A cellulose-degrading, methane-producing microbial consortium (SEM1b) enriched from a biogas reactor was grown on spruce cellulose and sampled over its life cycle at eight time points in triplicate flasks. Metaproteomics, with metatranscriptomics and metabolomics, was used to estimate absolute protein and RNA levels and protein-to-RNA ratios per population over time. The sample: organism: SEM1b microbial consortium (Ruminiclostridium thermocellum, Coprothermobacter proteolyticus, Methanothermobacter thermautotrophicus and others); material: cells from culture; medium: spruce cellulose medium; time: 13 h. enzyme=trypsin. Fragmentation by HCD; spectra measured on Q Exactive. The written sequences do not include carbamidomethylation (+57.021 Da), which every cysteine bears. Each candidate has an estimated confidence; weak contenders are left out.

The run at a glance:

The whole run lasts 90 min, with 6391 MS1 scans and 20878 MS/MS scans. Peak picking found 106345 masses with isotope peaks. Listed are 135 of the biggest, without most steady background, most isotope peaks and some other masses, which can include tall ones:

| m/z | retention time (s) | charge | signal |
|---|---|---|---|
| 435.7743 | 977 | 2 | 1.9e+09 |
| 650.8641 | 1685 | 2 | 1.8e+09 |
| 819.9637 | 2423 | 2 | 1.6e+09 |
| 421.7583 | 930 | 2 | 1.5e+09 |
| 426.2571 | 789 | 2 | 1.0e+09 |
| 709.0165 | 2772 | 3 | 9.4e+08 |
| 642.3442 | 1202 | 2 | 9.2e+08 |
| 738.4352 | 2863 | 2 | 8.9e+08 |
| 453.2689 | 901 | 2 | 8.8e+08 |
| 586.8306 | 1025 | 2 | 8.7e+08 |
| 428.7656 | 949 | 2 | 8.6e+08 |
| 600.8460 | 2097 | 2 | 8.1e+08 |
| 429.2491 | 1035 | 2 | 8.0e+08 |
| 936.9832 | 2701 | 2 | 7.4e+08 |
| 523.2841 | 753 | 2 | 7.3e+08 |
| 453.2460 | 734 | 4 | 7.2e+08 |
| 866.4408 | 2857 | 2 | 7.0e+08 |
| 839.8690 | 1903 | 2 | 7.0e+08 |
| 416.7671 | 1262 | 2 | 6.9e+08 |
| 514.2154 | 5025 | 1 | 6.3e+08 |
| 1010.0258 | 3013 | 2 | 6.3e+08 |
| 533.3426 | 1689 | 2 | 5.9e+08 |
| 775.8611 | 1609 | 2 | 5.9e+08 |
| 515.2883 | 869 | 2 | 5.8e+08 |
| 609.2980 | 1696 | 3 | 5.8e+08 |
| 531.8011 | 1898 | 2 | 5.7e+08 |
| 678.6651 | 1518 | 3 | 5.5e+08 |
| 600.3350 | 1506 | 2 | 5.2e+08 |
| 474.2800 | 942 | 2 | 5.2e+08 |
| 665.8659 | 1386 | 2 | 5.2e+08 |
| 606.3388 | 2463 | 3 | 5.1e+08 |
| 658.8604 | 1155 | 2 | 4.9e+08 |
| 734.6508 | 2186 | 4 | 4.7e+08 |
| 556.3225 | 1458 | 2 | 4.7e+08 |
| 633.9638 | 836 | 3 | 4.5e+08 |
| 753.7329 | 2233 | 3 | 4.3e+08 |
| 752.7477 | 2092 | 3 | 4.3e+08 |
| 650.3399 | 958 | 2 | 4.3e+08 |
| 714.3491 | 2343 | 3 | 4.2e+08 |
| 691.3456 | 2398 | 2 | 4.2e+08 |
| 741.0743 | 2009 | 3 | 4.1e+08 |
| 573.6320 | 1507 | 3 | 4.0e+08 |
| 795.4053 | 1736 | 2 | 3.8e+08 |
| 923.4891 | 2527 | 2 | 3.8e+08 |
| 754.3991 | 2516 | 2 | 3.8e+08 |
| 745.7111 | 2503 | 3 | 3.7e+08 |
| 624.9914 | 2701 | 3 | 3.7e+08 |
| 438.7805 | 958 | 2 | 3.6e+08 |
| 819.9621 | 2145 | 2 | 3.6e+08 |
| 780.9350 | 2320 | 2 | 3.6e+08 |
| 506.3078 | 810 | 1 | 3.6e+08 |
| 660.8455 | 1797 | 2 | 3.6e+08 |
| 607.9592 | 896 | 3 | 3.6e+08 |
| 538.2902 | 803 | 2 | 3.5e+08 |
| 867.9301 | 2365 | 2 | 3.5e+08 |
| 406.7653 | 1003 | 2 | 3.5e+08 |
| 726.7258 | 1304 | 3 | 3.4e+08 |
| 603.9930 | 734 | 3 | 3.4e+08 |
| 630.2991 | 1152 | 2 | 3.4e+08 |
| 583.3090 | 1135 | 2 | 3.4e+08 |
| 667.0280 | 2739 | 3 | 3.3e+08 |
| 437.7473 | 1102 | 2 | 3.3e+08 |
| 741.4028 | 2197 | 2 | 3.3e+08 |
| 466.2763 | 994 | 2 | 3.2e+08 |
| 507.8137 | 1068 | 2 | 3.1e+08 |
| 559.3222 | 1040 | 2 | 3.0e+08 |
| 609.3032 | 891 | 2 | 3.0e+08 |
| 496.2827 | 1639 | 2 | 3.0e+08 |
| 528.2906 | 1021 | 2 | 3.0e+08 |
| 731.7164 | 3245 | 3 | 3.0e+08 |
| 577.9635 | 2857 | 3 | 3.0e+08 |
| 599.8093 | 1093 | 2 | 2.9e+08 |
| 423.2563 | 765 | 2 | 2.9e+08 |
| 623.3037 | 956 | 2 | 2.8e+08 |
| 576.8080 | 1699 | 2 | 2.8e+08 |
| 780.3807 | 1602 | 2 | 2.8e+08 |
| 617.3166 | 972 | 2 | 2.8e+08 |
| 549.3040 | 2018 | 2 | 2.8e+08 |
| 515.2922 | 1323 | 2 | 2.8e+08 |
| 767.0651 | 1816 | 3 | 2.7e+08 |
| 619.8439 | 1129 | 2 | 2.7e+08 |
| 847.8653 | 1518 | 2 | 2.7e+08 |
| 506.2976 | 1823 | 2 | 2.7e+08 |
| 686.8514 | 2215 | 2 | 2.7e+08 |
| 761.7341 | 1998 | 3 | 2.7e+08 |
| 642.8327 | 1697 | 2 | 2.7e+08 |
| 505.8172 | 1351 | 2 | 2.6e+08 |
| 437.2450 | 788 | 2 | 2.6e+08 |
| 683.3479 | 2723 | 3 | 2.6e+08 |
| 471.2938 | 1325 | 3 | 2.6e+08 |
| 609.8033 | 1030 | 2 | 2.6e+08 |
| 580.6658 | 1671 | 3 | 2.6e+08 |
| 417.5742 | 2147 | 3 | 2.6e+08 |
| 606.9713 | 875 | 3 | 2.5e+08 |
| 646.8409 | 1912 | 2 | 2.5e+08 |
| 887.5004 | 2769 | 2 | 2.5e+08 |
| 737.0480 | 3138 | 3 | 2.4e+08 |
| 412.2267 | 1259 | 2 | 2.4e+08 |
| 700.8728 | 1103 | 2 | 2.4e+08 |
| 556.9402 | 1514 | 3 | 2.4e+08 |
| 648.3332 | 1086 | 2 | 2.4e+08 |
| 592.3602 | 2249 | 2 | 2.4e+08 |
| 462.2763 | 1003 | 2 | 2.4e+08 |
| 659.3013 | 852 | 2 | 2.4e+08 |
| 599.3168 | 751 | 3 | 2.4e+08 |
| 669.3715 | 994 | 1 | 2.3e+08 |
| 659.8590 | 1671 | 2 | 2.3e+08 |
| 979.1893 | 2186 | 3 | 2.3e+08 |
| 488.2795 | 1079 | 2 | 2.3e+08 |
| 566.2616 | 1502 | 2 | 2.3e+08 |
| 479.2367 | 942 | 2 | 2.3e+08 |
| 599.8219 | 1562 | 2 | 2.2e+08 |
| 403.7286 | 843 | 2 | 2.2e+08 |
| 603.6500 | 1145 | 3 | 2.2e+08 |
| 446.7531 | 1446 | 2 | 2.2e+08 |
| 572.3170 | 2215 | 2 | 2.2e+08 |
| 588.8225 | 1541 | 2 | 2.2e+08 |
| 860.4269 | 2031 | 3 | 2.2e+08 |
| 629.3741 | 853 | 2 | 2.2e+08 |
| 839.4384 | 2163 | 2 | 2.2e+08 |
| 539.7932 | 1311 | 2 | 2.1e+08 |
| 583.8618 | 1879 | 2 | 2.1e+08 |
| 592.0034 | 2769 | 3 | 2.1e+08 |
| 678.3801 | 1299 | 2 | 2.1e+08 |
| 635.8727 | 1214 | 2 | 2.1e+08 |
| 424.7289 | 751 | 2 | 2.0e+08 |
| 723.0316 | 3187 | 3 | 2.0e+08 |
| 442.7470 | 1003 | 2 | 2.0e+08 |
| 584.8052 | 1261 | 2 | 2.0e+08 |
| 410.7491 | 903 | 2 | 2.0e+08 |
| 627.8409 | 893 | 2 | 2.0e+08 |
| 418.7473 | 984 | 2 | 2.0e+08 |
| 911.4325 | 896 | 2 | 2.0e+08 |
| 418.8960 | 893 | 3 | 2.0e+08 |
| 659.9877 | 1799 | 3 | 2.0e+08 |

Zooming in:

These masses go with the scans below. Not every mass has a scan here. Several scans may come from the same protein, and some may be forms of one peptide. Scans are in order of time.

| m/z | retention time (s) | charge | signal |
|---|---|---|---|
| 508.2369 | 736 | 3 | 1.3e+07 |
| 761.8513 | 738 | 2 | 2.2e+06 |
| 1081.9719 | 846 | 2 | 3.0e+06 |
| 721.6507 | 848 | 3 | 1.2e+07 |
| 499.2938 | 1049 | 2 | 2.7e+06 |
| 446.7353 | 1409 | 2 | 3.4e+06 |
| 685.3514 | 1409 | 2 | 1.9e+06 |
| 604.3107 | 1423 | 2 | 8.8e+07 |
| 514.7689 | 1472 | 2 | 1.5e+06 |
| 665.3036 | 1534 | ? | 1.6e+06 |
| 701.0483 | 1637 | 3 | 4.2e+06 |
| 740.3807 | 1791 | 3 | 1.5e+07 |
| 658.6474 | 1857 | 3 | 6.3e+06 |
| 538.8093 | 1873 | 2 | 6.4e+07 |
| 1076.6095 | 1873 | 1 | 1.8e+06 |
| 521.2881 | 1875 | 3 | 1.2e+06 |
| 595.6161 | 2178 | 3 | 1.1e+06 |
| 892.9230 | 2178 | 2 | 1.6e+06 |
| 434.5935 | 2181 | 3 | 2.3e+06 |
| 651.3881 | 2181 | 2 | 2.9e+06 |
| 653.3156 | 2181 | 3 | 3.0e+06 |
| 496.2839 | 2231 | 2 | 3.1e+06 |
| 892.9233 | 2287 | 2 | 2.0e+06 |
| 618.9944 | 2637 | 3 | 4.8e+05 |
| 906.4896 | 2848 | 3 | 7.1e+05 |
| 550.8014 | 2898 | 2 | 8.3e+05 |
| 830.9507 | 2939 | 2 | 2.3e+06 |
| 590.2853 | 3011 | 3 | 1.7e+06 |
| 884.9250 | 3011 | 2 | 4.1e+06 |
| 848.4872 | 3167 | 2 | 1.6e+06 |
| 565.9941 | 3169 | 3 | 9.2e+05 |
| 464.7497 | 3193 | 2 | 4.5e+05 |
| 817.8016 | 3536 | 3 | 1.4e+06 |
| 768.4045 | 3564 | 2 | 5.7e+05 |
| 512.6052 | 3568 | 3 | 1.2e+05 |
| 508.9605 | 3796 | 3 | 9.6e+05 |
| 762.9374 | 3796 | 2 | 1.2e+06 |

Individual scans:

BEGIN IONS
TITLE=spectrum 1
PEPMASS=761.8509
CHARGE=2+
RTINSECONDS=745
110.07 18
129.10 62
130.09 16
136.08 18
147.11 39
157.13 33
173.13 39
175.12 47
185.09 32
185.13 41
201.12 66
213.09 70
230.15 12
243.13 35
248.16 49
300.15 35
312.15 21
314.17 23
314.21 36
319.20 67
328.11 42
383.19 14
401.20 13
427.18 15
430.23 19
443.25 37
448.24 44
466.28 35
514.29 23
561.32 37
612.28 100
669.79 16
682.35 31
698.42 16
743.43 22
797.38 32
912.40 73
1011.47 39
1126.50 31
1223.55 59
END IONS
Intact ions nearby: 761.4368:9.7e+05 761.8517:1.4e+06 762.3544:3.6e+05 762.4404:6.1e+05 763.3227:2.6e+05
Rank 1: LADPDVDDTDYKR [90%]
From: Pyrophosphate--fructose 6-phosphate 1-phosphotransferase (pfp, L7VQ55, Thermoclostridium stercorarium)
Peaks accounted for:
mz,ion
136.08,Imm-Y
157.13,a2
175.12,y1
185.09,internal DP-CO
185.13,b2
213.09,internal DP
300.15,b3
312.15,internal PDV
328.11,internal DPD
427.18,internal DPDV
466.28,y3
612.28,y10²⁺
669.79,y11²⁺
682.35,y5
797.38,y6
912.40,y7
1011.47,y8
1126.50,y9
1223.55,y10

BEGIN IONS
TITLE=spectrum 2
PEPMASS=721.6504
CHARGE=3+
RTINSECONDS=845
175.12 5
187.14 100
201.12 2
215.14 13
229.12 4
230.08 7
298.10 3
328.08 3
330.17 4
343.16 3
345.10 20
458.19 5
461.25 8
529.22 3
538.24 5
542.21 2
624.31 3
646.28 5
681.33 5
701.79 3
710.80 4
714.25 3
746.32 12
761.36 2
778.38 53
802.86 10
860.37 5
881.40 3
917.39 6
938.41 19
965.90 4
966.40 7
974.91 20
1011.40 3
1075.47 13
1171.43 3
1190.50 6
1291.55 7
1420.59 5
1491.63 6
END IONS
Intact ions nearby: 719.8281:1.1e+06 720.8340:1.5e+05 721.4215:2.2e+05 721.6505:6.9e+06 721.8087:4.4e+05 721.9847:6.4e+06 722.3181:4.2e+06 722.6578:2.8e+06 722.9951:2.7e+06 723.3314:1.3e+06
Rank 1: TIDNDLAETDHCPGYGSAAR [99%]
From: Pyrophosphate--fructose 6-phosphate 1-phosphotransferase (pfp, L7VQ55, Thermoclostridium stercorarium)
Peaks accounted for:
mz,ion
175.12,y1
187.14,a2
201.12,internal ID-CO
215.14,b2
229.12,internal ID
230.08,internal DN
298.10,internal HC
330.17,b3
343.16,internal IDN
345.10,internal DND
458.19,internal IDND
461.25,y5
538.24,y10²⁺
542.21,b5-NH3
624.31,y6
646.28,y12²⁺
681.33,y7
701.79,y13-H2O²⁺
710.80,y13²⁺
746.32,y14²⁺
761.36,y8-NH3
778.38,y8
802.86,y15²⁺
860.37,y16²⁺
917.39,y17²⁺
938.41,y9
965.90,y18-H2O²⁺
966.40,y18-NH3²⁺
974.91,y18²⁺
1075.47,y10
1190.50,y11
1291.55,y12
1420.59,y13
1491.63,y14

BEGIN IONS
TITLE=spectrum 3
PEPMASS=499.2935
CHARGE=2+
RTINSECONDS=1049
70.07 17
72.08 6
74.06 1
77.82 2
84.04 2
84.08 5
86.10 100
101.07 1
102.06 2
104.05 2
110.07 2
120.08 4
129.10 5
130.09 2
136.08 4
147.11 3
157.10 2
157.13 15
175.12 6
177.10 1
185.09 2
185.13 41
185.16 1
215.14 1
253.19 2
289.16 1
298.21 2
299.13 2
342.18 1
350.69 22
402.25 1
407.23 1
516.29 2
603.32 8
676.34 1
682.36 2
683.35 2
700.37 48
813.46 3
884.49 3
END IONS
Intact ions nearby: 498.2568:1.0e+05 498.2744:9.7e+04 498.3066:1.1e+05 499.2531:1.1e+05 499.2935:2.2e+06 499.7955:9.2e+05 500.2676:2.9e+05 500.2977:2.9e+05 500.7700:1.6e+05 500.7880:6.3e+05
Rank 1: IAIPSNLNR [99%]
From: Phosphomethylpyrimidine synthase 1 (thiC1, O27586, Methanothermobacter thermautotrophicus)
Peaks accounted for:
mz,ion
70.07,Imm-P
86.10,Imm-L/I
157.10,internal PS-CO
157.13,a2
175.12,y1
185.09,internal PS
185.13,b2
289.16,y2
298.21,b3
299.13,internal PSN
342.18,y6-NH3²⁺
350.69,y6²⁺
402.25,y3
407.23,y7²⁺
516.29,y4
603.32,y5
682.36,y6-H2O
683.35,y6-NH3
700.37,y6
813.46,y7
884.49,y8

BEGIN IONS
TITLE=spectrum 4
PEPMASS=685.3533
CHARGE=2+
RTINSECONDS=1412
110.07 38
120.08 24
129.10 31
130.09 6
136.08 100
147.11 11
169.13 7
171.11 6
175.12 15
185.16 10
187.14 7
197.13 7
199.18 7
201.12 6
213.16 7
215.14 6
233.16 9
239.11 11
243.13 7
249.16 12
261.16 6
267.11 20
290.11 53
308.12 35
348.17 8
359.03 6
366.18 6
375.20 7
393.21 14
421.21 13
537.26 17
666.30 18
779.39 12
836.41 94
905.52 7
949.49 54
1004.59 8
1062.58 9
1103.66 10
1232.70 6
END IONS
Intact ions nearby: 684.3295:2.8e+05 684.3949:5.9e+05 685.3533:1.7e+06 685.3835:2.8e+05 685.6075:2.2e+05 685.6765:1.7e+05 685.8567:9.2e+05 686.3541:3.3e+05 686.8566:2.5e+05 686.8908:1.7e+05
Rank 1: GSYILGLESTSSR [99%]
From: Peptidase M16 domain protein (Cthe_0419, A3DCH8, Acetivibrio thermocellus)
Peaks accounted for:
mz,ion
136.08,Imm-Y
171.11,internal LG
175.12,y1
215.14,internal LE-CO
243.13,internal LE
290.11,b3-H2O
308.12,b3
393.21,a4
421.21,b4
537.26,y5
666.30,y6
779.39,y7
836.41,y8
949.49,y9
1062.58,y10
Likely also present: HEVVAFINVVSR [z=2] - b2 267.11, b3 366.18, y8 905.52, y9 1004.59, y10 1103.66, y11 1232.70

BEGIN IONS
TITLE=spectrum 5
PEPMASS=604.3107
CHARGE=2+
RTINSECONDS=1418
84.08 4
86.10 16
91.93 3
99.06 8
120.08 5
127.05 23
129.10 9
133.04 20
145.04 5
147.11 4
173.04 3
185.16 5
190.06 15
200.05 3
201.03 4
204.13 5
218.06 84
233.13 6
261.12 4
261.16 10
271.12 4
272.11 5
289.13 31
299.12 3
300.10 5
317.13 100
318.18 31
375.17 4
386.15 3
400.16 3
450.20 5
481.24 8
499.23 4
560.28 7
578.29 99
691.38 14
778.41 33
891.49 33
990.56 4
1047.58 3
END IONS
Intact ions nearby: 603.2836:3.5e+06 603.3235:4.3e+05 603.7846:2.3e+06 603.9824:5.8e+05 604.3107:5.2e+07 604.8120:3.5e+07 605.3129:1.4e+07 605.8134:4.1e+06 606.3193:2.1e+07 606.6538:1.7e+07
Rank 1: AVVTAGMPYGNK [80%]; alternatively other [20%]
From: Methionine--tRNA ligase MetG (metG1, L7VKQ1, Thermoclostridium stercorarium), if the peptide is right
Peaks accounted for:
mz,ion
84.08,Imm-K-NH3
129.10,y1-H2O
147.11,y1
261.16,y2
318.18,y3
375.17,y7-NH3²⁺
481.24,y4
560.28,y11-NH3²⁺
578.29,y5

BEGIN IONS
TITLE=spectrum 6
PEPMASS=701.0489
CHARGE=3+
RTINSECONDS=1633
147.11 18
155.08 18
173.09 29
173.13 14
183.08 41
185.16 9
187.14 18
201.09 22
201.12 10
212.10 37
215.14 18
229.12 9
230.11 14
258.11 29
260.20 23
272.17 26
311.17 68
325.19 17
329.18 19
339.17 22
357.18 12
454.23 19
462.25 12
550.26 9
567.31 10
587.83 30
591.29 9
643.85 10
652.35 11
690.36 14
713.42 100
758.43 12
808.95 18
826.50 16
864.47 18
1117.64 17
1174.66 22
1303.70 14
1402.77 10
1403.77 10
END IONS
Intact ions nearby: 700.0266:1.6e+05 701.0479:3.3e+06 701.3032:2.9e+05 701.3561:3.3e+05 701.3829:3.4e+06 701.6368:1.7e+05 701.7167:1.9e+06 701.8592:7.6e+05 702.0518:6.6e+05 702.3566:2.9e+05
Rank 1: EAGVQTIVEGPGHIPLNEIK [99%]
From: Phosphomethylpyrimidine synthase 1 (thiC1, O27586, Methanothermobacter thermautotrophicus)
Peaks accounted for:
mz,ion
147.11,y1
155.08,internal GP
173.09,a2
183.08,b2-H2O
187.14,internal TI-CO
201.09,b2
201.12,internal VE-CO
212.10,internal GPG
215.14,internal TI
229.12,internal VE
230.11,a3
258.11,b3
260.20,y2
325.19,internal PLN
329.18,a4
339.17,b4-H2O
357.18,b4
454.23,internal PLNE
567.31,internal PLNEI
587.83,y11²⁺
652.35,y12²⁺
713.42,y6
758.43,y14²⁺
808.95,y15²⁺
826.50,y7
864.47,y16-NH3²⁺
1117.64,y10
1174.66,y11
1303.70,y12
1402.77,y13
1403.77,y13+i

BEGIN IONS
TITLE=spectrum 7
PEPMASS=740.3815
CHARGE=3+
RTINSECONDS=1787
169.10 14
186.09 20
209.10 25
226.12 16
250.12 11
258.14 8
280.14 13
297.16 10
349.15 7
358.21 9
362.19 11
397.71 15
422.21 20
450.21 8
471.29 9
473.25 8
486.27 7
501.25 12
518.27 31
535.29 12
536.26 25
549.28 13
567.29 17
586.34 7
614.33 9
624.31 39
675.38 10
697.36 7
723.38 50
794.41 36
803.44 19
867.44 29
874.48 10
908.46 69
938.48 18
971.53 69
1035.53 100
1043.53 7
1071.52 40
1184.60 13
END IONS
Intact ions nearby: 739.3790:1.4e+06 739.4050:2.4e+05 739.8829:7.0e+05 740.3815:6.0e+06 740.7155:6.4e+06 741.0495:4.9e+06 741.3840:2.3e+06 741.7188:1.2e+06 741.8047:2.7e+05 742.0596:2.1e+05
Rank 1: not identified

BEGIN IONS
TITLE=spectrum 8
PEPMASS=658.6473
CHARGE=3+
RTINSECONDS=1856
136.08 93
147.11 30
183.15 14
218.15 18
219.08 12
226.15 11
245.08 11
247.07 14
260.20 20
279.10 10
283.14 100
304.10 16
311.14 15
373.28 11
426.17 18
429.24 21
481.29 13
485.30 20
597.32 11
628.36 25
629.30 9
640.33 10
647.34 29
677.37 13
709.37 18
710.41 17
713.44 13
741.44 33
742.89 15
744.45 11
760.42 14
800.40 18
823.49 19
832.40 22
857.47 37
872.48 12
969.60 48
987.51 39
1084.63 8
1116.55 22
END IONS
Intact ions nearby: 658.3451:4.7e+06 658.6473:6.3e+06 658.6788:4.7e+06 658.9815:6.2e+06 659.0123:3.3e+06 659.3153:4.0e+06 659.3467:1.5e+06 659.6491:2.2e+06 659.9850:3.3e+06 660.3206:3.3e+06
Rank 1: FYDMGM(ox)EDPKELELLK [95%]
From: Pyrophosphate--fructose 6-phosphate 1-phosphotransferase (pfp, L7VQ55, Thermoclostridium stercorarium)
Peaks accounted for:
mz,ion
136.08,Imm-Y
147.11,y1
219.08,internal DM-CO
226.15,internal PK
245.08,internal ED
247.07,internal DM
260.20,y2
279.10,internal YD
283.14,a2
304.10,internal DMG
311.14,b2
373.28,y3
426.17,b3
485.30,y8²⁺
597.32,internal PKELE
677.37,y12-CH4SO²⁺
709.37,y12²⁺
710.41,internal PKELEL
744.45,y6
800.40,y14-CH4SO²⁺
832.40,y14²⁺
969.60,y8
1084.63,y9

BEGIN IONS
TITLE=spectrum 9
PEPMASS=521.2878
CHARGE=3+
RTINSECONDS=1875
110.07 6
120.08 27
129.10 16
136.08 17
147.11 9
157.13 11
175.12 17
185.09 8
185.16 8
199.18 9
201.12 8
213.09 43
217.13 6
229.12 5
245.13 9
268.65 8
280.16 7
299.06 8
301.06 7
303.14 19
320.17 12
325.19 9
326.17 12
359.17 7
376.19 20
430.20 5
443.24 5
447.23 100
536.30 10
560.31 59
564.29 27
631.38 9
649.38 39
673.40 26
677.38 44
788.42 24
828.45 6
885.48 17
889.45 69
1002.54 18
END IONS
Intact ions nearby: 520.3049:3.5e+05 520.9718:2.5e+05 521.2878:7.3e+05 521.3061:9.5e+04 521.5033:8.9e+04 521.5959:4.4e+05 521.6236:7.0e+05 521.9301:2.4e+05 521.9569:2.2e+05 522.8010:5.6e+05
Rank 1: YRPFLPDLLANSR [99%]
From: Csm6 6H domain-containing protein (MTH_1076, O27148, Methanothermobacter thermautotrophicus)
Peaks accounted for:
mz,ion
120.08,Imm-F
136.08,Imm-Y
175.12,y1
185.09,internal PD-CO
201.12,internal DL-CO
213.09,internal PD
229.12,internal DL
245.13,y2-NH3
303.14,b2-NH3
320.17,b2
326.17,internal LPD
359.17,y3-NH3
376.19,y3
430.20,y4-NH3
443.24,y8²⁺
447.23,y4
536.30,a4
560.31,y5
564.29,b4
649.38,a5
673.40,y6
677.38,b5
788.42,y7
885.48,y8
889.45,b7
1002.54,b8

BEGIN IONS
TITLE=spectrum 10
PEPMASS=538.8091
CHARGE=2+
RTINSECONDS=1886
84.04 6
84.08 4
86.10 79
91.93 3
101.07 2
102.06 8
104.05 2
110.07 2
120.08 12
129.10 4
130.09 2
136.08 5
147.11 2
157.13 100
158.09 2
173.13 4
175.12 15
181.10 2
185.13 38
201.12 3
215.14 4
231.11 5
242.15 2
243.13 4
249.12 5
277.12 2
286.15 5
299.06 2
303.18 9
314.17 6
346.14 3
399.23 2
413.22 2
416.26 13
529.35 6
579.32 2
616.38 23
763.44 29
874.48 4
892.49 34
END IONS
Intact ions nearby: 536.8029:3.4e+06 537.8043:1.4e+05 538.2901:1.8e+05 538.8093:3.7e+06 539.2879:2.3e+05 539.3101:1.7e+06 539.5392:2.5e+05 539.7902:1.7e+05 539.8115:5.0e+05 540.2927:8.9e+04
Rank 1: AIEFSLLQR [99%]
From: Pyrophosphate--fructose 6-phosphate 1-phosphotransferase (pfp, L7VQ55, Thermoclostridium stercorarium)
Peaks accounted for:
mz,ion
84.04,Imm-E-H2O
86.10,Imm-L/I
101.07,Imm-Q
102.06,Imm-E
120.08,Imm-F
157.13,a2
158.09,y1-NH3
173.13,internal SL-CO
175.12,y1
185.13,b2
201.12,internal SL
215.14,internal IE-CO
242.15,internal LQ
243.13,internal IE
249.12,internal EF-CO
277.12,internal EF
286.15,y2-NH3
303.18,y2
314.17,b3
399.23,y3-NH3
416.26,y3
529.35,y4
616.38,y5
763.44,y6
874.48,y7-H2O
892.49,y7

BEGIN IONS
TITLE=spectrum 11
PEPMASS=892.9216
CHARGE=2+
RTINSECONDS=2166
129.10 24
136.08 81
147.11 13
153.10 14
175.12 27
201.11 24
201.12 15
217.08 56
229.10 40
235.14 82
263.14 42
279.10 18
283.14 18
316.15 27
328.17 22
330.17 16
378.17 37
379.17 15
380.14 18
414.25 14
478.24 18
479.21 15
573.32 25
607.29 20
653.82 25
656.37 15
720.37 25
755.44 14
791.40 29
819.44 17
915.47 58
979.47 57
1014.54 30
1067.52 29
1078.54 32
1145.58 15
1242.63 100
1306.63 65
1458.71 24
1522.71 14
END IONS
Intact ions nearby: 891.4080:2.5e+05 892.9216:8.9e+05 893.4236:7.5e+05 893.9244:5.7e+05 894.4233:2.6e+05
Rank 1: VYDTPMVCVLEVM(ox)GR [99%]
From: Pyrophosphate--fructose 6-phosphate 1-phosphotransferase (pfp, L7VQ55, Thermoclostridium stercorarium)
Peaks accounted for:
mz,ion
136.08,Imm-Y
175.12,y1
201.11,internal PM-CO
217.08,internal DT
229.10,internal PM
235.14,a2
263.14,b2
279.10,internal YD
328.17,internal PMV
378.17,b3
379.17,y3
380.14,internal YDT
414.25,y4-CH4SO
478.24,y4
479.21,b4
607.29,y5
653.82,y11²⁺
656.37,y6-CH4SO
720.37,y6
755.44,y7-CH4SO
819.44,y7
915.47,y8-CH4SO
979.47,y8
1014.54,y9-CH4SO
1078.54,y9
1145.58,y10-CH4SO
1242.63,y11-CH4SO
1306.63,y11
1458.71,y13-CH4SO
1522.71,y13

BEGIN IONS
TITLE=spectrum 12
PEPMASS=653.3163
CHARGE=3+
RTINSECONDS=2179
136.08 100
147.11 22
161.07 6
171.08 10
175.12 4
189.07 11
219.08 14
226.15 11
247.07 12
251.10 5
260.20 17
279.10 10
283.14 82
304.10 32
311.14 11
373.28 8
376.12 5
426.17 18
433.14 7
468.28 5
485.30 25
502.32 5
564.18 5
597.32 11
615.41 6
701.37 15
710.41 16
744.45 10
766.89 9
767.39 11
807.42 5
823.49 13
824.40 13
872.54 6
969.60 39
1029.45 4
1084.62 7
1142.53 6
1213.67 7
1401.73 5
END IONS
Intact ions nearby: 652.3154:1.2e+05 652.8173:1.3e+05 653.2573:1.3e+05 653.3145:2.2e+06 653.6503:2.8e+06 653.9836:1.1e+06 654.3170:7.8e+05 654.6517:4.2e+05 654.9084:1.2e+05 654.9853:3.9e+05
Relative to scan 8, this peptide measures about 15.99 Da lighter. Shared peaks include that scan's b3, y1, y2, y3, y6, y8, y8²⁺ and y9. Shifted by that mass, divided by the ion's charge: that scan's y12²⁺ to 701.37, y14²⁺ to 824.40.
Rank 1: FYDMGMEDPKELELLK [99%]
From: Pyrophosphate--fructose 6-phosphate 1-phosphotransferase (pfp, L7VQ55, Thermoclostridium stercorarium)
Peaks accounted for:
mz,ion
136.08,Imm-Y
147.11,y1
161.07,internal MG-CO
189.07,internal MG
219.08,internal DM-CO
226.15,internal PK
247.07,internal DM
251.10,internal YD-CO
260.20,y2
279.10,internal YD
283.14,a2
304.10,internal DMG
311.14,b2
373.28,y3
376.12,internal MED
426.17,b3
433.14,internal GMED
468.28,internal PKEL
485.30,y8²⁺
502.32,y4
597.32,internal PKELE
615.41,y5
701.37,y12²⁺
710.41,internal PKELEL
744.45,y6
766.89,y13²⁺
767.39,y13²⁺+i
824.40,y14²⁺
872.54,y7
969.60,y8
1084.62,y9
1213.67,y10
1401.73,y12

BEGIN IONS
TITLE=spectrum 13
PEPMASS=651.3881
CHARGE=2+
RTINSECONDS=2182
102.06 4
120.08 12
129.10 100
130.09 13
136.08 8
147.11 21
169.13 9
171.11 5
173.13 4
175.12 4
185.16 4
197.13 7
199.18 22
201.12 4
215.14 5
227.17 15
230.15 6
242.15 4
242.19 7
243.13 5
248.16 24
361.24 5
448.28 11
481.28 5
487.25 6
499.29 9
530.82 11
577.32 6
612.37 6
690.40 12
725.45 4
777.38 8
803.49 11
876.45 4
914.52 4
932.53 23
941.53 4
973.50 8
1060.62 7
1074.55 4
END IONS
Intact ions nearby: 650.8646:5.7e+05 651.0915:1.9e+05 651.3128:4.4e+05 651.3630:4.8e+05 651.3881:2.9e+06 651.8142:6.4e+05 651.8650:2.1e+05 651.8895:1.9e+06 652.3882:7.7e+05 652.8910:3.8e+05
Rank 1: ILGGASITDITLK [90%]
From: DNA repair protein RecN (Cthe_0814, A3DDM0, Acetivibrio thermocellus)
Peaks accounted for:
mz,ion
129.10,y1-H2O
130.09,y1-NH3
147.11,y1
199.18,a2
227.17,b2
242.19,y2-H2O
361.24,y3
481.28,y9²⁺
499.29,b6
612.37,b7
690.40,y6
803.49,y7
941.53,b10
Likely also present: LITPVAMEEGLK [z=2] - y7 777.38, y8 876.45, y9 973.50, y10 1074.55

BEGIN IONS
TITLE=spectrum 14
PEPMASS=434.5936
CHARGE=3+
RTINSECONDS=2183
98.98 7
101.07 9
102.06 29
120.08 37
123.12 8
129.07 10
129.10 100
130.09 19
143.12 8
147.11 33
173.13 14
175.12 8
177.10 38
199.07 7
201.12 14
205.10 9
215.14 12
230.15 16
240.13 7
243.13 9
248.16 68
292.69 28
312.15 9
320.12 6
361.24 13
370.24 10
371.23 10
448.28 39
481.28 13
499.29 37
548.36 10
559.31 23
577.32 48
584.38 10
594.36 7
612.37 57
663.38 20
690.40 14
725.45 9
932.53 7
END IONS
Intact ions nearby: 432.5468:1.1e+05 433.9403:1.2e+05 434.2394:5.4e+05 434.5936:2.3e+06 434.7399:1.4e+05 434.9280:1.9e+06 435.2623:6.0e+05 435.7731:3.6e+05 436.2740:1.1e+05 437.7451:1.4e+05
The same neutral mass as scan 13, at another charge and at about the same time. The peaks in common include scan 13's b6, b7, y1, y3, y6 and y9²⁺.
Rank 1: ILGGASITDITLK [75%]; alternatively ILGGASITDILTK [5%]; alternatively other [20%]
The peaks leave doubt about the order of one residue pair.
From: DNA repair protein RecN (Cthe_0814, A3DDM0, Acetivibrio thermocellus), if the peptide is right
Fragments explained for the leading candidate:
mz,ion
129.10,y1-H2O
130.09,y1-NH3
147.11,y1
361.24,y3
481.28,y9²⁺
499.29,b6
584.38,a7
594.36,b7-H2O
612.37,b7
690.40,y6

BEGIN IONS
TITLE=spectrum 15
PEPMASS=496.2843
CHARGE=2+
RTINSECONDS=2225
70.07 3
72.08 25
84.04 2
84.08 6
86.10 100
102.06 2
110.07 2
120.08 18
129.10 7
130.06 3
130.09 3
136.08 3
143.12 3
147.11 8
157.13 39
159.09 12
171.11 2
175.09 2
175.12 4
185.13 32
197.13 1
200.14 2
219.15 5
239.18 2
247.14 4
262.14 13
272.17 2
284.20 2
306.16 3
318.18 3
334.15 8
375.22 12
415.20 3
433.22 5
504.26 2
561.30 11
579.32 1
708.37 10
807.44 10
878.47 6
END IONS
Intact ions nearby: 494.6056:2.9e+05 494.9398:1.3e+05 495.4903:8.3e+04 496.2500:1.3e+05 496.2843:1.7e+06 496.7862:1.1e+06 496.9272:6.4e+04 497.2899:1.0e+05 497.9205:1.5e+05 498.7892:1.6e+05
Rank 1: LAVFWLDK [99%]
From: CBS domain protein (COPRO5265_1266, B5Y9X2, Coprothermobacter proteolyticus)
Peaks accounted for:
mz,ion
72.08,Imm-V
84.08,Imm-K-NH3
86.10,Imm-L/I
120.08,Imm-F
129.10,y1-H2O
130.09,y1-NH3
143.12,internal AV-CO
147.11,y1
157.13,a2
159.09,Imm-W
171.11,internal AV
185.13,b2
219.15,internal VF-CO
247.14,internal VF
262.14,y2
284.20,b3
306.16,internal FW-CO
318.18,internal AVF
334.15,internal FW
375.22,y3
415.20,internal WLD
433.22,internal VFW
504.26,internal AVFW
561.30,y4
708.37,y5
807.44,y6
878.47,y7

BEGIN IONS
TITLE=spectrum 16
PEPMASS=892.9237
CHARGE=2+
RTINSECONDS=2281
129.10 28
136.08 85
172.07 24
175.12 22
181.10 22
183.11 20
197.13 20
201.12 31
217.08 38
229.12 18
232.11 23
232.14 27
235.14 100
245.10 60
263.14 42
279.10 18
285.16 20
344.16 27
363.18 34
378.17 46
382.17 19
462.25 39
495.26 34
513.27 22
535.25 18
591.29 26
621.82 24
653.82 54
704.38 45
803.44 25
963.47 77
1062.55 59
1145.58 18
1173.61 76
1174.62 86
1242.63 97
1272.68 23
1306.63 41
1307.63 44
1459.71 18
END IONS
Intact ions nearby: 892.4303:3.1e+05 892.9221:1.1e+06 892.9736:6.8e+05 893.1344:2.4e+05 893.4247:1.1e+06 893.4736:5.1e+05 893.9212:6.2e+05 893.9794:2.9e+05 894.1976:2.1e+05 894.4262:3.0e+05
Same precursor as scan 11, but 2 min later. A modification may sit on another residue here, which would move the fragments between the two sites. Recurring here: that scan's b2, b3, y1, y11 and y11²⁺.
Rank 1: VYDTPM(ox)VCVLEVMGR [99%]
From: Pyrophosphate--fructose 6-phosphate 1-phosphotransferase (pfp, L7VQ55, Thermoclostridium stercorarium)
Peaks accounted for:
mz,ion
136.08,Imm-Y
175.12,y1
201.12,internal EV-CO
217.08,internal DT
229.12,internal EV
232.14,y2
235.14,a2
245.10,internal PM(ox)
263.14,b2
279.10,internal YD
344.16,internal PM(ox)V
363.18,y3
378.17,b3
462.25,y4
591.29,y5
621.82,y11-CH4SO²⁺
653.82,y11²⁺
704.38,y6
803.44,y7
963.47,y8
1062.55,y9
1145.58,y10-CH4SO
1242.63,y11-CH4SO
1306.63,y11
1307.63,y11+i

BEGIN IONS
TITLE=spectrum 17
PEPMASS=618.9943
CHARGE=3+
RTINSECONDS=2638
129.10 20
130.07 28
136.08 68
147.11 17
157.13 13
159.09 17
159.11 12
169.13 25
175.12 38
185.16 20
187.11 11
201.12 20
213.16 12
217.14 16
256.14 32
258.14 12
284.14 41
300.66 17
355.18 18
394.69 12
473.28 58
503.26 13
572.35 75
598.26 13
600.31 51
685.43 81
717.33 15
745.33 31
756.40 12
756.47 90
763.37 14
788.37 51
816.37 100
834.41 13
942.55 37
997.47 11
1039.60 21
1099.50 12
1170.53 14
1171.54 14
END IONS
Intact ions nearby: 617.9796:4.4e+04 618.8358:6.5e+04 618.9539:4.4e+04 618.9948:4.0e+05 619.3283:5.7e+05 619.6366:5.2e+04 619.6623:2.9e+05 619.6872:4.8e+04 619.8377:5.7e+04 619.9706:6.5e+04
Rank 1: YRDYFAPWALVNLAR [99%]
From: CBS domain protein (COPRO5265_1266, B5Y9X2, Coprothermobacter proteolyticus)
Peaks accounted for:
mz,ion
136.08,Imm-Y
159.09,Imm-W
175.12,y1
185.16,internal LV-CO
213.16,internal LV
256.14,internal PW-CO
284.14,internal PW
355.18,internal APW
473.28,y4
572.35,y5
598.26,b4
685.43,y6
717.33,a5
745.33,b5
756.47,y7
788.37,a6
816.37,b6
942.55,y8
1039.60,y9
1099.50,b8
1170.53,b9
1171.54,b9+i

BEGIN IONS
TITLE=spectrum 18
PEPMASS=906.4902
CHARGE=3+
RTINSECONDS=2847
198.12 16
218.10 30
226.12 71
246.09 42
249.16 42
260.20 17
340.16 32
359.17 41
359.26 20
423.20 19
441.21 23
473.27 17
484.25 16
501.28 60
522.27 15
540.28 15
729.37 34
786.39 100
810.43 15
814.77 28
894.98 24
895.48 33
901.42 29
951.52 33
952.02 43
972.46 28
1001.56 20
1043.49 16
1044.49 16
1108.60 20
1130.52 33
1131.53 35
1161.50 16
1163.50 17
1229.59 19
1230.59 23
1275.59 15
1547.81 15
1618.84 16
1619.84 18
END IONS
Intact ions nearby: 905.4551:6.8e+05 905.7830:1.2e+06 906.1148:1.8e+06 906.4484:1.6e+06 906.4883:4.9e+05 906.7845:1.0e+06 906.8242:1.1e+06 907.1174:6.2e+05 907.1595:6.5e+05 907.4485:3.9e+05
Rank 1: YLPQNTVIAVAGNFEEDRIIDVIK [90%]
From: Peptidase M16 domain protein (Cthe_0419, A3DCH8, Acetivibrio thermocellus)
Peaks accounted for:
mz,ion
249.16,a2
260.20,y2
359.26,y3
484.25,b4-H2O
894.98,y16²⁺
895.48,y16²⁺+i
951.52,y17²⁺
952.02,y17²⁺+i
1108.60,y20²⁺
1547.81,y13
1618.84,y14
1619.84,y14+i

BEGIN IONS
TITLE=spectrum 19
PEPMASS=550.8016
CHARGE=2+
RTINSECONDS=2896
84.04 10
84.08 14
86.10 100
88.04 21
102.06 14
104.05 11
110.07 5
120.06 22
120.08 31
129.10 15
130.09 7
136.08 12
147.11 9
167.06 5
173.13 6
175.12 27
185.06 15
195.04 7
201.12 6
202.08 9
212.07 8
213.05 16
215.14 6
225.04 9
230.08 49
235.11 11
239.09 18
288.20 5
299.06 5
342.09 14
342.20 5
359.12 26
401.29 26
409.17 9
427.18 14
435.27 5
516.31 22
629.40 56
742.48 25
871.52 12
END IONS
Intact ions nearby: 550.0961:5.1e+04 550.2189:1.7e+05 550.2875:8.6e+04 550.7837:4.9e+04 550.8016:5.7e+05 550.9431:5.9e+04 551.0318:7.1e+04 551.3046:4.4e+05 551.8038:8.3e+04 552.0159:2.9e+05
Rank 1: DNEILDLLR [99%]
From: Csm6 6H domain-containing protein (MTH_1076, O27148, Methanothermobacter thermautotrophicus)
Peaks accounted for:
mz,ion
84.04,Imm-E-H2O
86.10,Imm-L/I
88.04,a1
102.06,Imm-E
175.12,y1
202.08,a2
212.07,b2-H2O
213.05,b2-NH3
230.08,b2
288.20,y2
342.09,b3-NH3
342.20,internal ILD
359.12,b3
401.29,y3
516.31,y4
629.40,y5
742.48,y6
871.52,y7

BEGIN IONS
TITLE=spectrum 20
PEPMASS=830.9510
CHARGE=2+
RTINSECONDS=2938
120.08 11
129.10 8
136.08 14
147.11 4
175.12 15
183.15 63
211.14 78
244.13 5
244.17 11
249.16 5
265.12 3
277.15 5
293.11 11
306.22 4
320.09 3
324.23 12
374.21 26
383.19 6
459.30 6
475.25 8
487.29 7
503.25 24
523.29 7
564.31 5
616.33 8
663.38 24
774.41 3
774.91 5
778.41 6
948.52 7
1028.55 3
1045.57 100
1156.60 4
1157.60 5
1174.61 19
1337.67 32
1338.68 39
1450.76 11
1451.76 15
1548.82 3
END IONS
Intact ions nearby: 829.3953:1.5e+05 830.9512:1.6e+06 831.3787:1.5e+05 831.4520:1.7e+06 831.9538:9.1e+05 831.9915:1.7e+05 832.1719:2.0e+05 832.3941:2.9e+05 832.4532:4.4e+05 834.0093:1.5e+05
Rank 1: IPIYEPGLDVFLER [99%]
From: UDP-glucose 6-dehydrogenase (Cthe_1352, A3DF55, Acetivibrio thermocellus)
Peaks accounted for:
mz,ion
120.08,Imm-F
136.08,Imm-Y
175.12,y1
183.15,a2
211.14,b2
249.16,internal IY-CO
265.12,internal YE-CO
277.15,internal IY
293.11,internal YE
306.22,b3-H2O
324.23,b3
374.21,internal PIY
383.19,internal PGLD
459.30,a4
475.25,internal LDVF
487.29,b4
503.25,internal PIYE
523.29,y9²⁺
564.31,y4
616.33,b5
663.38,y5
774.41,y13²⁺
774.91,y13²⁺+i
778.41,y6
948.52,y8
1028.55,y9-NH3
1045.57,y9
1156.60,y10-H2O
1157.60,y10-H2O+i
1174.61,y10
1337.67,y11
1338.68,y11+i
1450.76,y12
1451.76,y12+i

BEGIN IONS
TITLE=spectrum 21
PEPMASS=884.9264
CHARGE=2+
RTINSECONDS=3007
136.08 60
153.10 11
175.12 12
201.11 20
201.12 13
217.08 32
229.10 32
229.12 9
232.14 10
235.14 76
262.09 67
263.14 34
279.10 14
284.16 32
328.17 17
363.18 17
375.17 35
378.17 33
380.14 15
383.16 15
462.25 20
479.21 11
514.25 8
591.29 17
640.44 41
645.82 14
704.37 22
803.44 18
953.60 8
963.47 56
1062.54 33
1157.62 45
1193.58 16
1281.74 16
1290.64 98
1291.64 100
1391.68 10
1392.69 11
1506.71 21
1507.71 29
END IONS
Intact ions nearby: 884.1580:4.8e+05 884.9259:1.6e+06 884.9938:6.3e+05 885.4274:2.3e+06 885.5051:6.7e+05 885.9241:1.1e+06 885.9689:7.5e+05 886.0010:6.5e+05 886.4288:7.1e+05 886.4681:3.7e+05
Compared with scan 11, the neutral mass is about 15.99 Da lighter. Recurring here: scan 11's b2, b3, b4 and y1. Moved by the same mass: scan 11's y3 to 363.18, y4 to 462.25, y5 to 591.29, y6 to 704.37, y7 to 803.44.
Rank 1: VYDTPMVCVLEVMGR [99%]
From: Pyrophosphate--fructose 6-phosphate 1-phosphotransferase (pfp, L7VQ55, Thermoclostridium stercorarium)
Peaks accounted for:
mz,ion
136.08,Imm-Y
175.12,y1
201.11,internal PM-CO
201.12,internal EV-CO
217.08,internal DT
229.10,internal PM
229.12,internal EV
232.14,y2
235.14,a2
263.14,b2
279.10,internal YD
328.17,internal PMV
363.18,y3
378.17,b3
380.14,internal YDT
462.25,y4
479.21,b4
591.29,y5
645.82,y11²⁺
704.37,y6
803.44,y7
963.47,y8
1062.54,y9
1193.58,y10
1290.64,y11
1291.64,y11+i
1391.68,y12
1392.69,y12+i
1506.71,y13
1507.71,y13+i

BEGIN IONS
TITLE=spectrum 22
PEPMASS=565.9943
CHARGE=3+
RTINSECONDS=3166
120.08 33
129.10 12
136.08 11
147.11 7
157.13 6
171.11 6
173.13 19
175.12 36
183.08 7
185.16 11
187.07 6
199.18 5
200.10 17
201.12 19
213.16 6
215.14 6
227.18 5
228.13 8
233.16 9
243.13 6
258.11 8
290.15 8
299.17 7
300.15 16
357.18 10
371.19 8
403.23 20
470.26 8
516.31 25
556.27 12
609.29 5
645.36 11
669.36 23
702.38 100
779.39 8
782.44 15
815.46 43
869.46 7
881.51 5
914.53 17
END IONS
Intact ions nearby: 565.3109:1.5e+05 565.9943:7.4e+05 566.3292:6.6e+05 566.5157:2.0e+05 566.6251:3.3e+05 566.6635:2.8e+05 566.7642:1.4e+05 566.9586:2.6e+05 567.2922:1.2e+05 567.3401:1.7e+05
Rank 1: AQVQELIVLGELIDR [99%]
From: Phosphomethylpyrimidine synthase 1 (thiC1, O27586, Methanothermobacter thermautotrophicus)
Peaks accounted for:
mz,ion
171.11,internal LG
175.12,y1
183.08,b2-NH3
185.16,internal IV-CO
187.07,internal GE
199.18,internal LI-CO
200.10,b2
213.16,internal IV
215.14,internal EL-CO
227.18,internal LI
228.13,internal QV
243.13,internal EL
258.11,internal QE
290.15,y2
299.17,b3
300.15,internal LGE
357.18,internal VQE
371.19,internal QEL
403.23,y3
470.26,internal VQEL
516.31,y4
556.27,b5
645.36,y5
669.36,b6
702.38,y6
782.44,b7
815.46,y7
881.51,b8
914.53,y8

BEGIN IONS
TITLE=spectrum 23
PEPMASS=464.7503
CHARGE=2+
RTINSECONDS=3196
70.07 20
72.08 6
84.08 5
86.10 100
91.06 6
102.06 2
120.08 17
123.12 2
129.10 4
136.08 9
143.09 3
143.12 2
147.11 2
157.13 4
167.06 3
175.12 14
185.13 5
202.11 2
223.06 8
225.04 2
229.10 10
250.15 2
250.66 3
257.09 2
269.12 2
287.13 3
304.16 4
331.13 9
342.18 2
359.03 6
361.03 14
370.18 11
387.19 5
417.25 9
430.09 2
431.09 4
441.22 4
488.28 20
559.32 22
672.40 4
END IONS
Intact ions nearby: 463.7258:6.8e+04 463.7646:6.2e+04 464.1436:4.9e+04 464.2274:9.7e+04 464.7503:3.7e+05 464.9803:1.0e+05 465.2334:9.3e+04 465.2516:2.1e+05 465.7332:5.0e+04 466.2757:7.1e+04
Rank 1: unassigned

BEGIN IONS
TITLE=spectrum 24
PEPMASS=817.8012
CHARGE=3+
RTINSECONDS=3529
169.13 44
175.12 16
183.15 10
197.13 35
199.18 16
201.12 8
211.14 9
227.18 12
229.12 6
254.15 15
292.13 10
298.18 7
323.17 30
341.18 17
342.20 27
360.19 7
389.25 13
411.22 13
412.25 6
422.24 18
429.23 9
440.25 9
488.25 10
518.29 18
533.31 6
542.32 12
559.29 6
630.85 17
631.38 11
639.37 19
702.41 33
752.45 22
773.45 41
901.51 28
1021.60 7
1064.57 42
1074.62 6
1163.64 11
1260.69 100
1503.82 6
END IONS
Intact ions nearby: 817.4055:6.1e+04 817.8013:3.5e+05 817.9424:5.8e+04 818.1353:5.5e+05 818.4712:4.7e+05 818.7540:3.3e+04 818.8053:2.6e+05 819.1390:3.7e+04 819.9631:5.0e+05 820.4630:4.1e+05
Rank 1: ILDLSPIPVGSVPVYQAAIETIR [45%]; alternatively ILDISPIPVGSVPVYQAAIETIR [45%]
Leucine and isoleucine cannot be told apart here.
From: Phosphomethylpyrimidine synthase 1 (thiC1, O27586, Methanothermobacter thermautotrophicus)
Fragments explained for the leading candidate:
mz,ion
169.13,internal PV-CO
175.12,y1
183.15,internal PI-CO
197.13,internal PV
199.18,a2
201.12,internal LS
211.14,internal PI
227.18,b2
229.12,internal LD
254.15,internal PVG
292.13,internal YQ
298.18,internal LSP
341.18,internal PVGS
342.20,b3
360.19,internal PVY
389.25,y3
429.23,internal LDLS
440.25,internal PVGSV
488.25,internal PVYQ
518.29,y4
542.32,b5
559.29,internal PVYQA
630.85,y11²⁺
631.38,y5
639.37,b6
702.41,y6
752.45,b7
773.45,y7
901.51,y8
1064.57,y9
1074.62,b11-H2O
1163.64,y10
1260.69,y11
1503.82,y14

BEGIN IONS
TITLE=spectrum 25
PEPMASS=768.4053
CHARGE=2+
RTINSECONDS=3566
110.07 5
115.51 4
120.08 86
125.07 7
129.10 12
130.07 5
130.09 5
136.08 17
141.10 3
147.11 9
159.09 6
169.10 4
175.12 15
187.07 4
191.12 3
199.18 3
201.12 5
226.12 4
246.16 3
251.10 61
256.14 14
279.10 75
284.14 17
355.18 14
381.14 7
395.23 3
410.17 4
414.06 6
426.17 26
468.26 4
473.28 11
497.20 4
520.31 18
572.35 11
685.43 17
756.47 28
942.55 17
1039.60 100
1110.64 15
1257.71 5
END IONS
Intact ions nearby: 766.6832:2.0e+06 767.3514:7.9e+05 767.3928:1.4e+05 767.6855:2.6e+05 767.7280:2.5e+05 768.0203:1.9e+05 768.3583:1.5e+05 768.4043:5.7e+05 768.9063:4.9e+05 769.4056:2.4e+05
Against scan 17, the neutral mass is about 319.17 Da lighter. Shared peaks include that scan's y1, y4, y5, y6, y7, y8 and y9. Shifted by that mass: that scan's b4 to 279.10 (b2 here), b5 to 426.17 (b3 here), b6 to 497.20 (b4 here).
Rank 1: DYFAPWALVNLAR [99%]
From: CBS domain protein (COPRO5265_1266, B5Y9X2, Coprothermobacter proteolyticus)
Peaks accounted for:
mz,ion
120.08,Imm-F
136.08,Imm-Y
141.10,internal AP-CO
159.09,Imm-W
169.10,internal AP
175.12,y1
246.16,y2
251.10,a2
256.14,internal PW-CO
279.10,b2
284.14,internal PW
355.18,internal APW
426.17,b3
468.26,internal PWAL
473.28,y4
497.20,b4
520.31,y9²⁺
572.35,y5
685.43,y6
756.47,y7
942.55,y8
1039.60,y9
1110.64,y10
1257.71,y11

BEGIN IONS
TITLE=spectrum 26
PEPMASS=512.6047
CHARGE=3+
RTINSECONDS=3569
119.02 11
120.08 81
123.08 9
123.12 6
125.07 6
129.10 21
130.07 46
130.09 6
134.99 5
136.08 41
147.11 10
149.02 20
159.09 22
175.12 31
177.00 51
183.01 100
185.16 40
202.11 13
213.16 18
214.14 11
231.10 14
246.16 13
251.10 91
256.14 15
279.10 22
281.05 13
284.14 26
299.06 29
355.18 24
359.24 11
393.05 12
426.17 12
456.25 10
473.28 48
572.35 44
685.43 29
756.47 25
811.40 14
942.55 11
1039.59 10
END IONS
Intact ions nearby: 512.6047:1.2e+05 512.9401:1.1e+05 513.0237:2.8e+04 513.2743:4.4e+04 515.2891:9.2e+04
The same neutral mass as scan 25, at another charge and at about the same time. The peaks in common include that scan's y1, y2, y4, y5, y6, y7, y8 and y9.
Rank 1: DYFAPWALVNLAR [99%]
From: CBS domain protein (COPRO5265_1266, B5Y9X2, Coprothermobacter proteolyticus)
Peaks accounted for:
mz,ion
120.08,Imm-F
136.08,Imm-Y
159.09,Imm-W
175.12,y1
185.16,internal LV-CO
213.16,internal LV
246.16,y2
251.10,a2
256.14,internal PW-CO
279.10,b2
284.14,internal PW
355.18,internal APW
359.24,y3
426.17,b3
456.25,y4-NH3
473.28,y4
572.35,y5
685.43,y6
756.47,y7
942.55,y8
1039.59,y9

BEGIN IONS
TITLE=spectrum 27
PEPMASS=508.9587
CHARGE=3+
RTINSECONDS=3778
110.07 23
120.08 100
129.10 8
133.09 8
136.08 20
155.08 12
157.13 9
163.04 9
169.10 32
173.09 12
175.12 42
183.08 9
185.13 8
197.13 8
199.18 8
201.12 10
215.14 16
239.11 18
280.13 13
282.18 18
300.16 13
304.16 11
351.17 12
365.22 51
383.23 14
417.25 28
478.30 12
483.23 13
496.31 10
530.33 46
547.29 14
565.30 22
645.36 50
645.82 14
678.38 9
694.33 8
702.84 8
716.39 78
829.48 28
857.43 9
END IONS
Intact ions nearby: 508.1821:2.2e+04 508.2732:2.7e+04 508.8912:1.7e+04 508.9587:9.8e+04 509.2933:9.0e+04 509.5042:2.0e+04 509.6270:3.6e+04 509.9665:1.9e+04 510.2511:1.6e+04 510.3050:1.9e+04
Rank 1: EAPALTIIADLIER [99%]
From: UDP-glucose 6-dehydrogenase (Cthe_1352, A3DF55, Acetivibrio thermocellus)
Peaks accounted for:
mz,ion
157.13,internal AL-CO
169.10,internal AP
173.09,a2
175.12,y1
183.08,b2-H2O
185.13,internal AL
197.13,internal LT-H2O
215.14,internal LT
280.13,b3-H2O
282.18,internal PAL
300.16,internal IAD
304.16,y2
351.17,b4-H2O
383.23,internal PALT
417.25,y3
496.31,internal PALTI
530.33,y4
565.30,b6-H2O
645.36,y5
678.38,b7-H2O
716.39,y6
829.48,y7

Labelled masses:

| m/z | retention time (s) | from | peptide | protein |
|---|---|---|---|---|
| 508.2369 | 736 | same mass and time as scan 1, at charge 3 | LADPDVDDTDYKR | pfp |
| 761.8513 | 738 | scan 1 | LADPDVDDTDYKR | pfp |
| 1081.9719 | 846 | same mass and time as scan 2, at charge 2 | TIDNDLAETDHCPGYGSAAR | pfp |
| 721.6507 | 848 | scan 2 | TIDNDLAETDHCPGYGSAAR | pfp |
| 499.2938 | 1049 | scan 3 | IAIPSNLNR | thiC1 |
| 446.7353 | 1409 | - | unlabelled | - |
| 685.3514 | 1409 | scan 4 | GSYILGLESTSSR | Peptidase M16 domain protein (A3DCH8) |
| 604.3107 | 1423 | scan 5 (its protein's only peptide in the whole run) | AVVTAGMPYGNK (uncertain) | metG1, if the peptide is right (rests on one peptide) |
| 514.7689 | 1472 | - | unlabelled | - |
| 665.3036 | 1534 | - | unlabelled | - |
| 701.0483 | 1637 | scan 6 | EAGVQTIVEGPGHIPLNEIK | thiC1 |
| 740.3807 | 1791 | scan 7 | unlabelled | - |
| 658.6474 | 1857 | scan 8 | FYDMGM(ox)EDPKELELLK | pfp |
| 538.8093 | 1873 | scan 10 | AIEFSLLQR | pfp |
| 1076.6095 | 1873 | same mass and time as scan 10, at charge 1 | AIEFSLLQR | pfp |
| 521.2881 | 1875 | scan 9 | YRPFLPDLLANSR | Csm6 6H domain-containing protein (O27148) |
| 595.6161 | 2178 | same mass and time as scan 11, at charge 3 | VYDTPMVCVLEVM(ox)GR | pfp |
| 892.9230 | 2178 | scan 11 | VYDTPMVCVLEVM(ox)GR | pfp |
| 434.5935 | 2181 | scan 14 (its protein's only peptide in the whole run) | ILGGASITDITLK (uncertain) | DNA repair protein RecN (A3DDM0), if the peptide is right (rests on one peptide) |
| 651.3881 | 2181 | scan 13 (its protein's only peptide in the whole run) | ILGGASITDITLK | DNA repair protein RecN (A3DDM0) (rests on one peptide) |
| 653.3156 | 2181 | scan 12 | FYDMGMEDPKELELLK | pfp |
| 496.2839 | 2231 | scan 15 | LAVFWLDK | CBS domain protein (B5Y9X2) |
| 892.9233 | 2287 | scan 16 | VYDTPM(ox)VCVLEVMGR | pfp |
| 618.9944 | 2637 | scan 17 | YRDYFAPWALVNLAR | CBS domain protein (B5Y9X2) |
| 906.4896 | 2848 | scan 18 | YLPQNTVIAVAGNFEEDRIIDVIK | Peptidase M16 domain protein (A3DCH8) |
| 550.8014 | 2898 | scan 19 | DNEILDLLR | Csm6 6H domain-containing protein (O27148) |
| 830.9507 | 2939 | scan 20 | IPIYEPGLDVFLER | UDP-glucose 6-dehydrogenase (A3DF55) |
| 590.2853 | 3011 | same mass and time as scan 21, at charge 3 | VYDTPMVCVLEVMGR | pfp |
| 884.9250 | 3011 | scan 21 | VYDTPMVCVLEVMGR | pfp |
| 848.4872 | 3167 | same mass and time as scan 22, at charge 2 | AQVQELIVLGELIDR | thiC1 |
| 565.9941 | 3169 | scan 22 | AQVQELIVLGELIDR | thiC1 |
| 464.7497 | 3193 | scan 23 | unlabelled | - |
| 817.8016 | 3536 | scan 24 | ILDLSPIPVGSVPVYQAAIETIR (I or L uncertain) | thiC1 |
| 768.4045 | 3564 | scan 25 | DYFAPWALVNLAR | CBS domain protein (B5Y9X2) |
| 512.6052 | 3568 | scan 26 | DYFAPWALVNLAR | CBS domain protein (B5Y9X2) |
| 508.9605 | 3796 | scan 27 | EAPALTIIADLIER | UDP-glucose 6-dehydrogenase (A3DF55) |
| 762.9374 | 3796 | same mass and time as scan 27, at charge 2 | EAPALTIIADLIER | UDP-glucose 6-dehydrogenase (A3DF55) |

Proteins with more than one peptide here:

- Scans 1, 2, 8, 10, 11, 12, 16 and 21: 5 peptides of Pyrophosphate--fructose 6-phosphate 1-phosphotransferase (pfp, L7VQ55, Thermoclostridium stercorarium). These scans cover residues 55-70, 84-96, 143-162, 177-191 and 296-304 of its 416 residues.
- Scans 3, 6, 22 and 24: 4 peptides of Phosphomethylpyrimidine synthase 1 (thiC1, O27586, Methanothermobacter thermautotrophicus). These scans cover residues 39-47, 110-132, 240-254 and 257-276 of its 433 residues.
- Scans 4 and 18: 2 peptides of Peptidase M16 domain protein (Cthe_0419, A3DCH8, Acetivibrio thermocellus). These scans cover residues 179-202 and 342-354 of its 419 residues.
- Scans 9 and 19: 2 peptides of Csm6 6H domain-containing protein (MTH_1076, O27148, Methanothermobacter thermautotrophicus). These scans cover residues 249-261 and 343-351 of its 400 residues.
- Scans 15, 17, 25 and 26: 3 peptides of CBS domain protein (COPRO5265_1266, B5Y9X2, Coprothermobacter proteolyticus). These scans cover residues 125-139 and 218-225 of its 434 residues.
- Scans 20 and 27: 2 peptides of UDP-glucose 6-dehydrogenase (Cthe_1352, A3DF55, Acetivibrio thermocellus). These scans cover residues 48-61 and 338-351 of its 443 residues.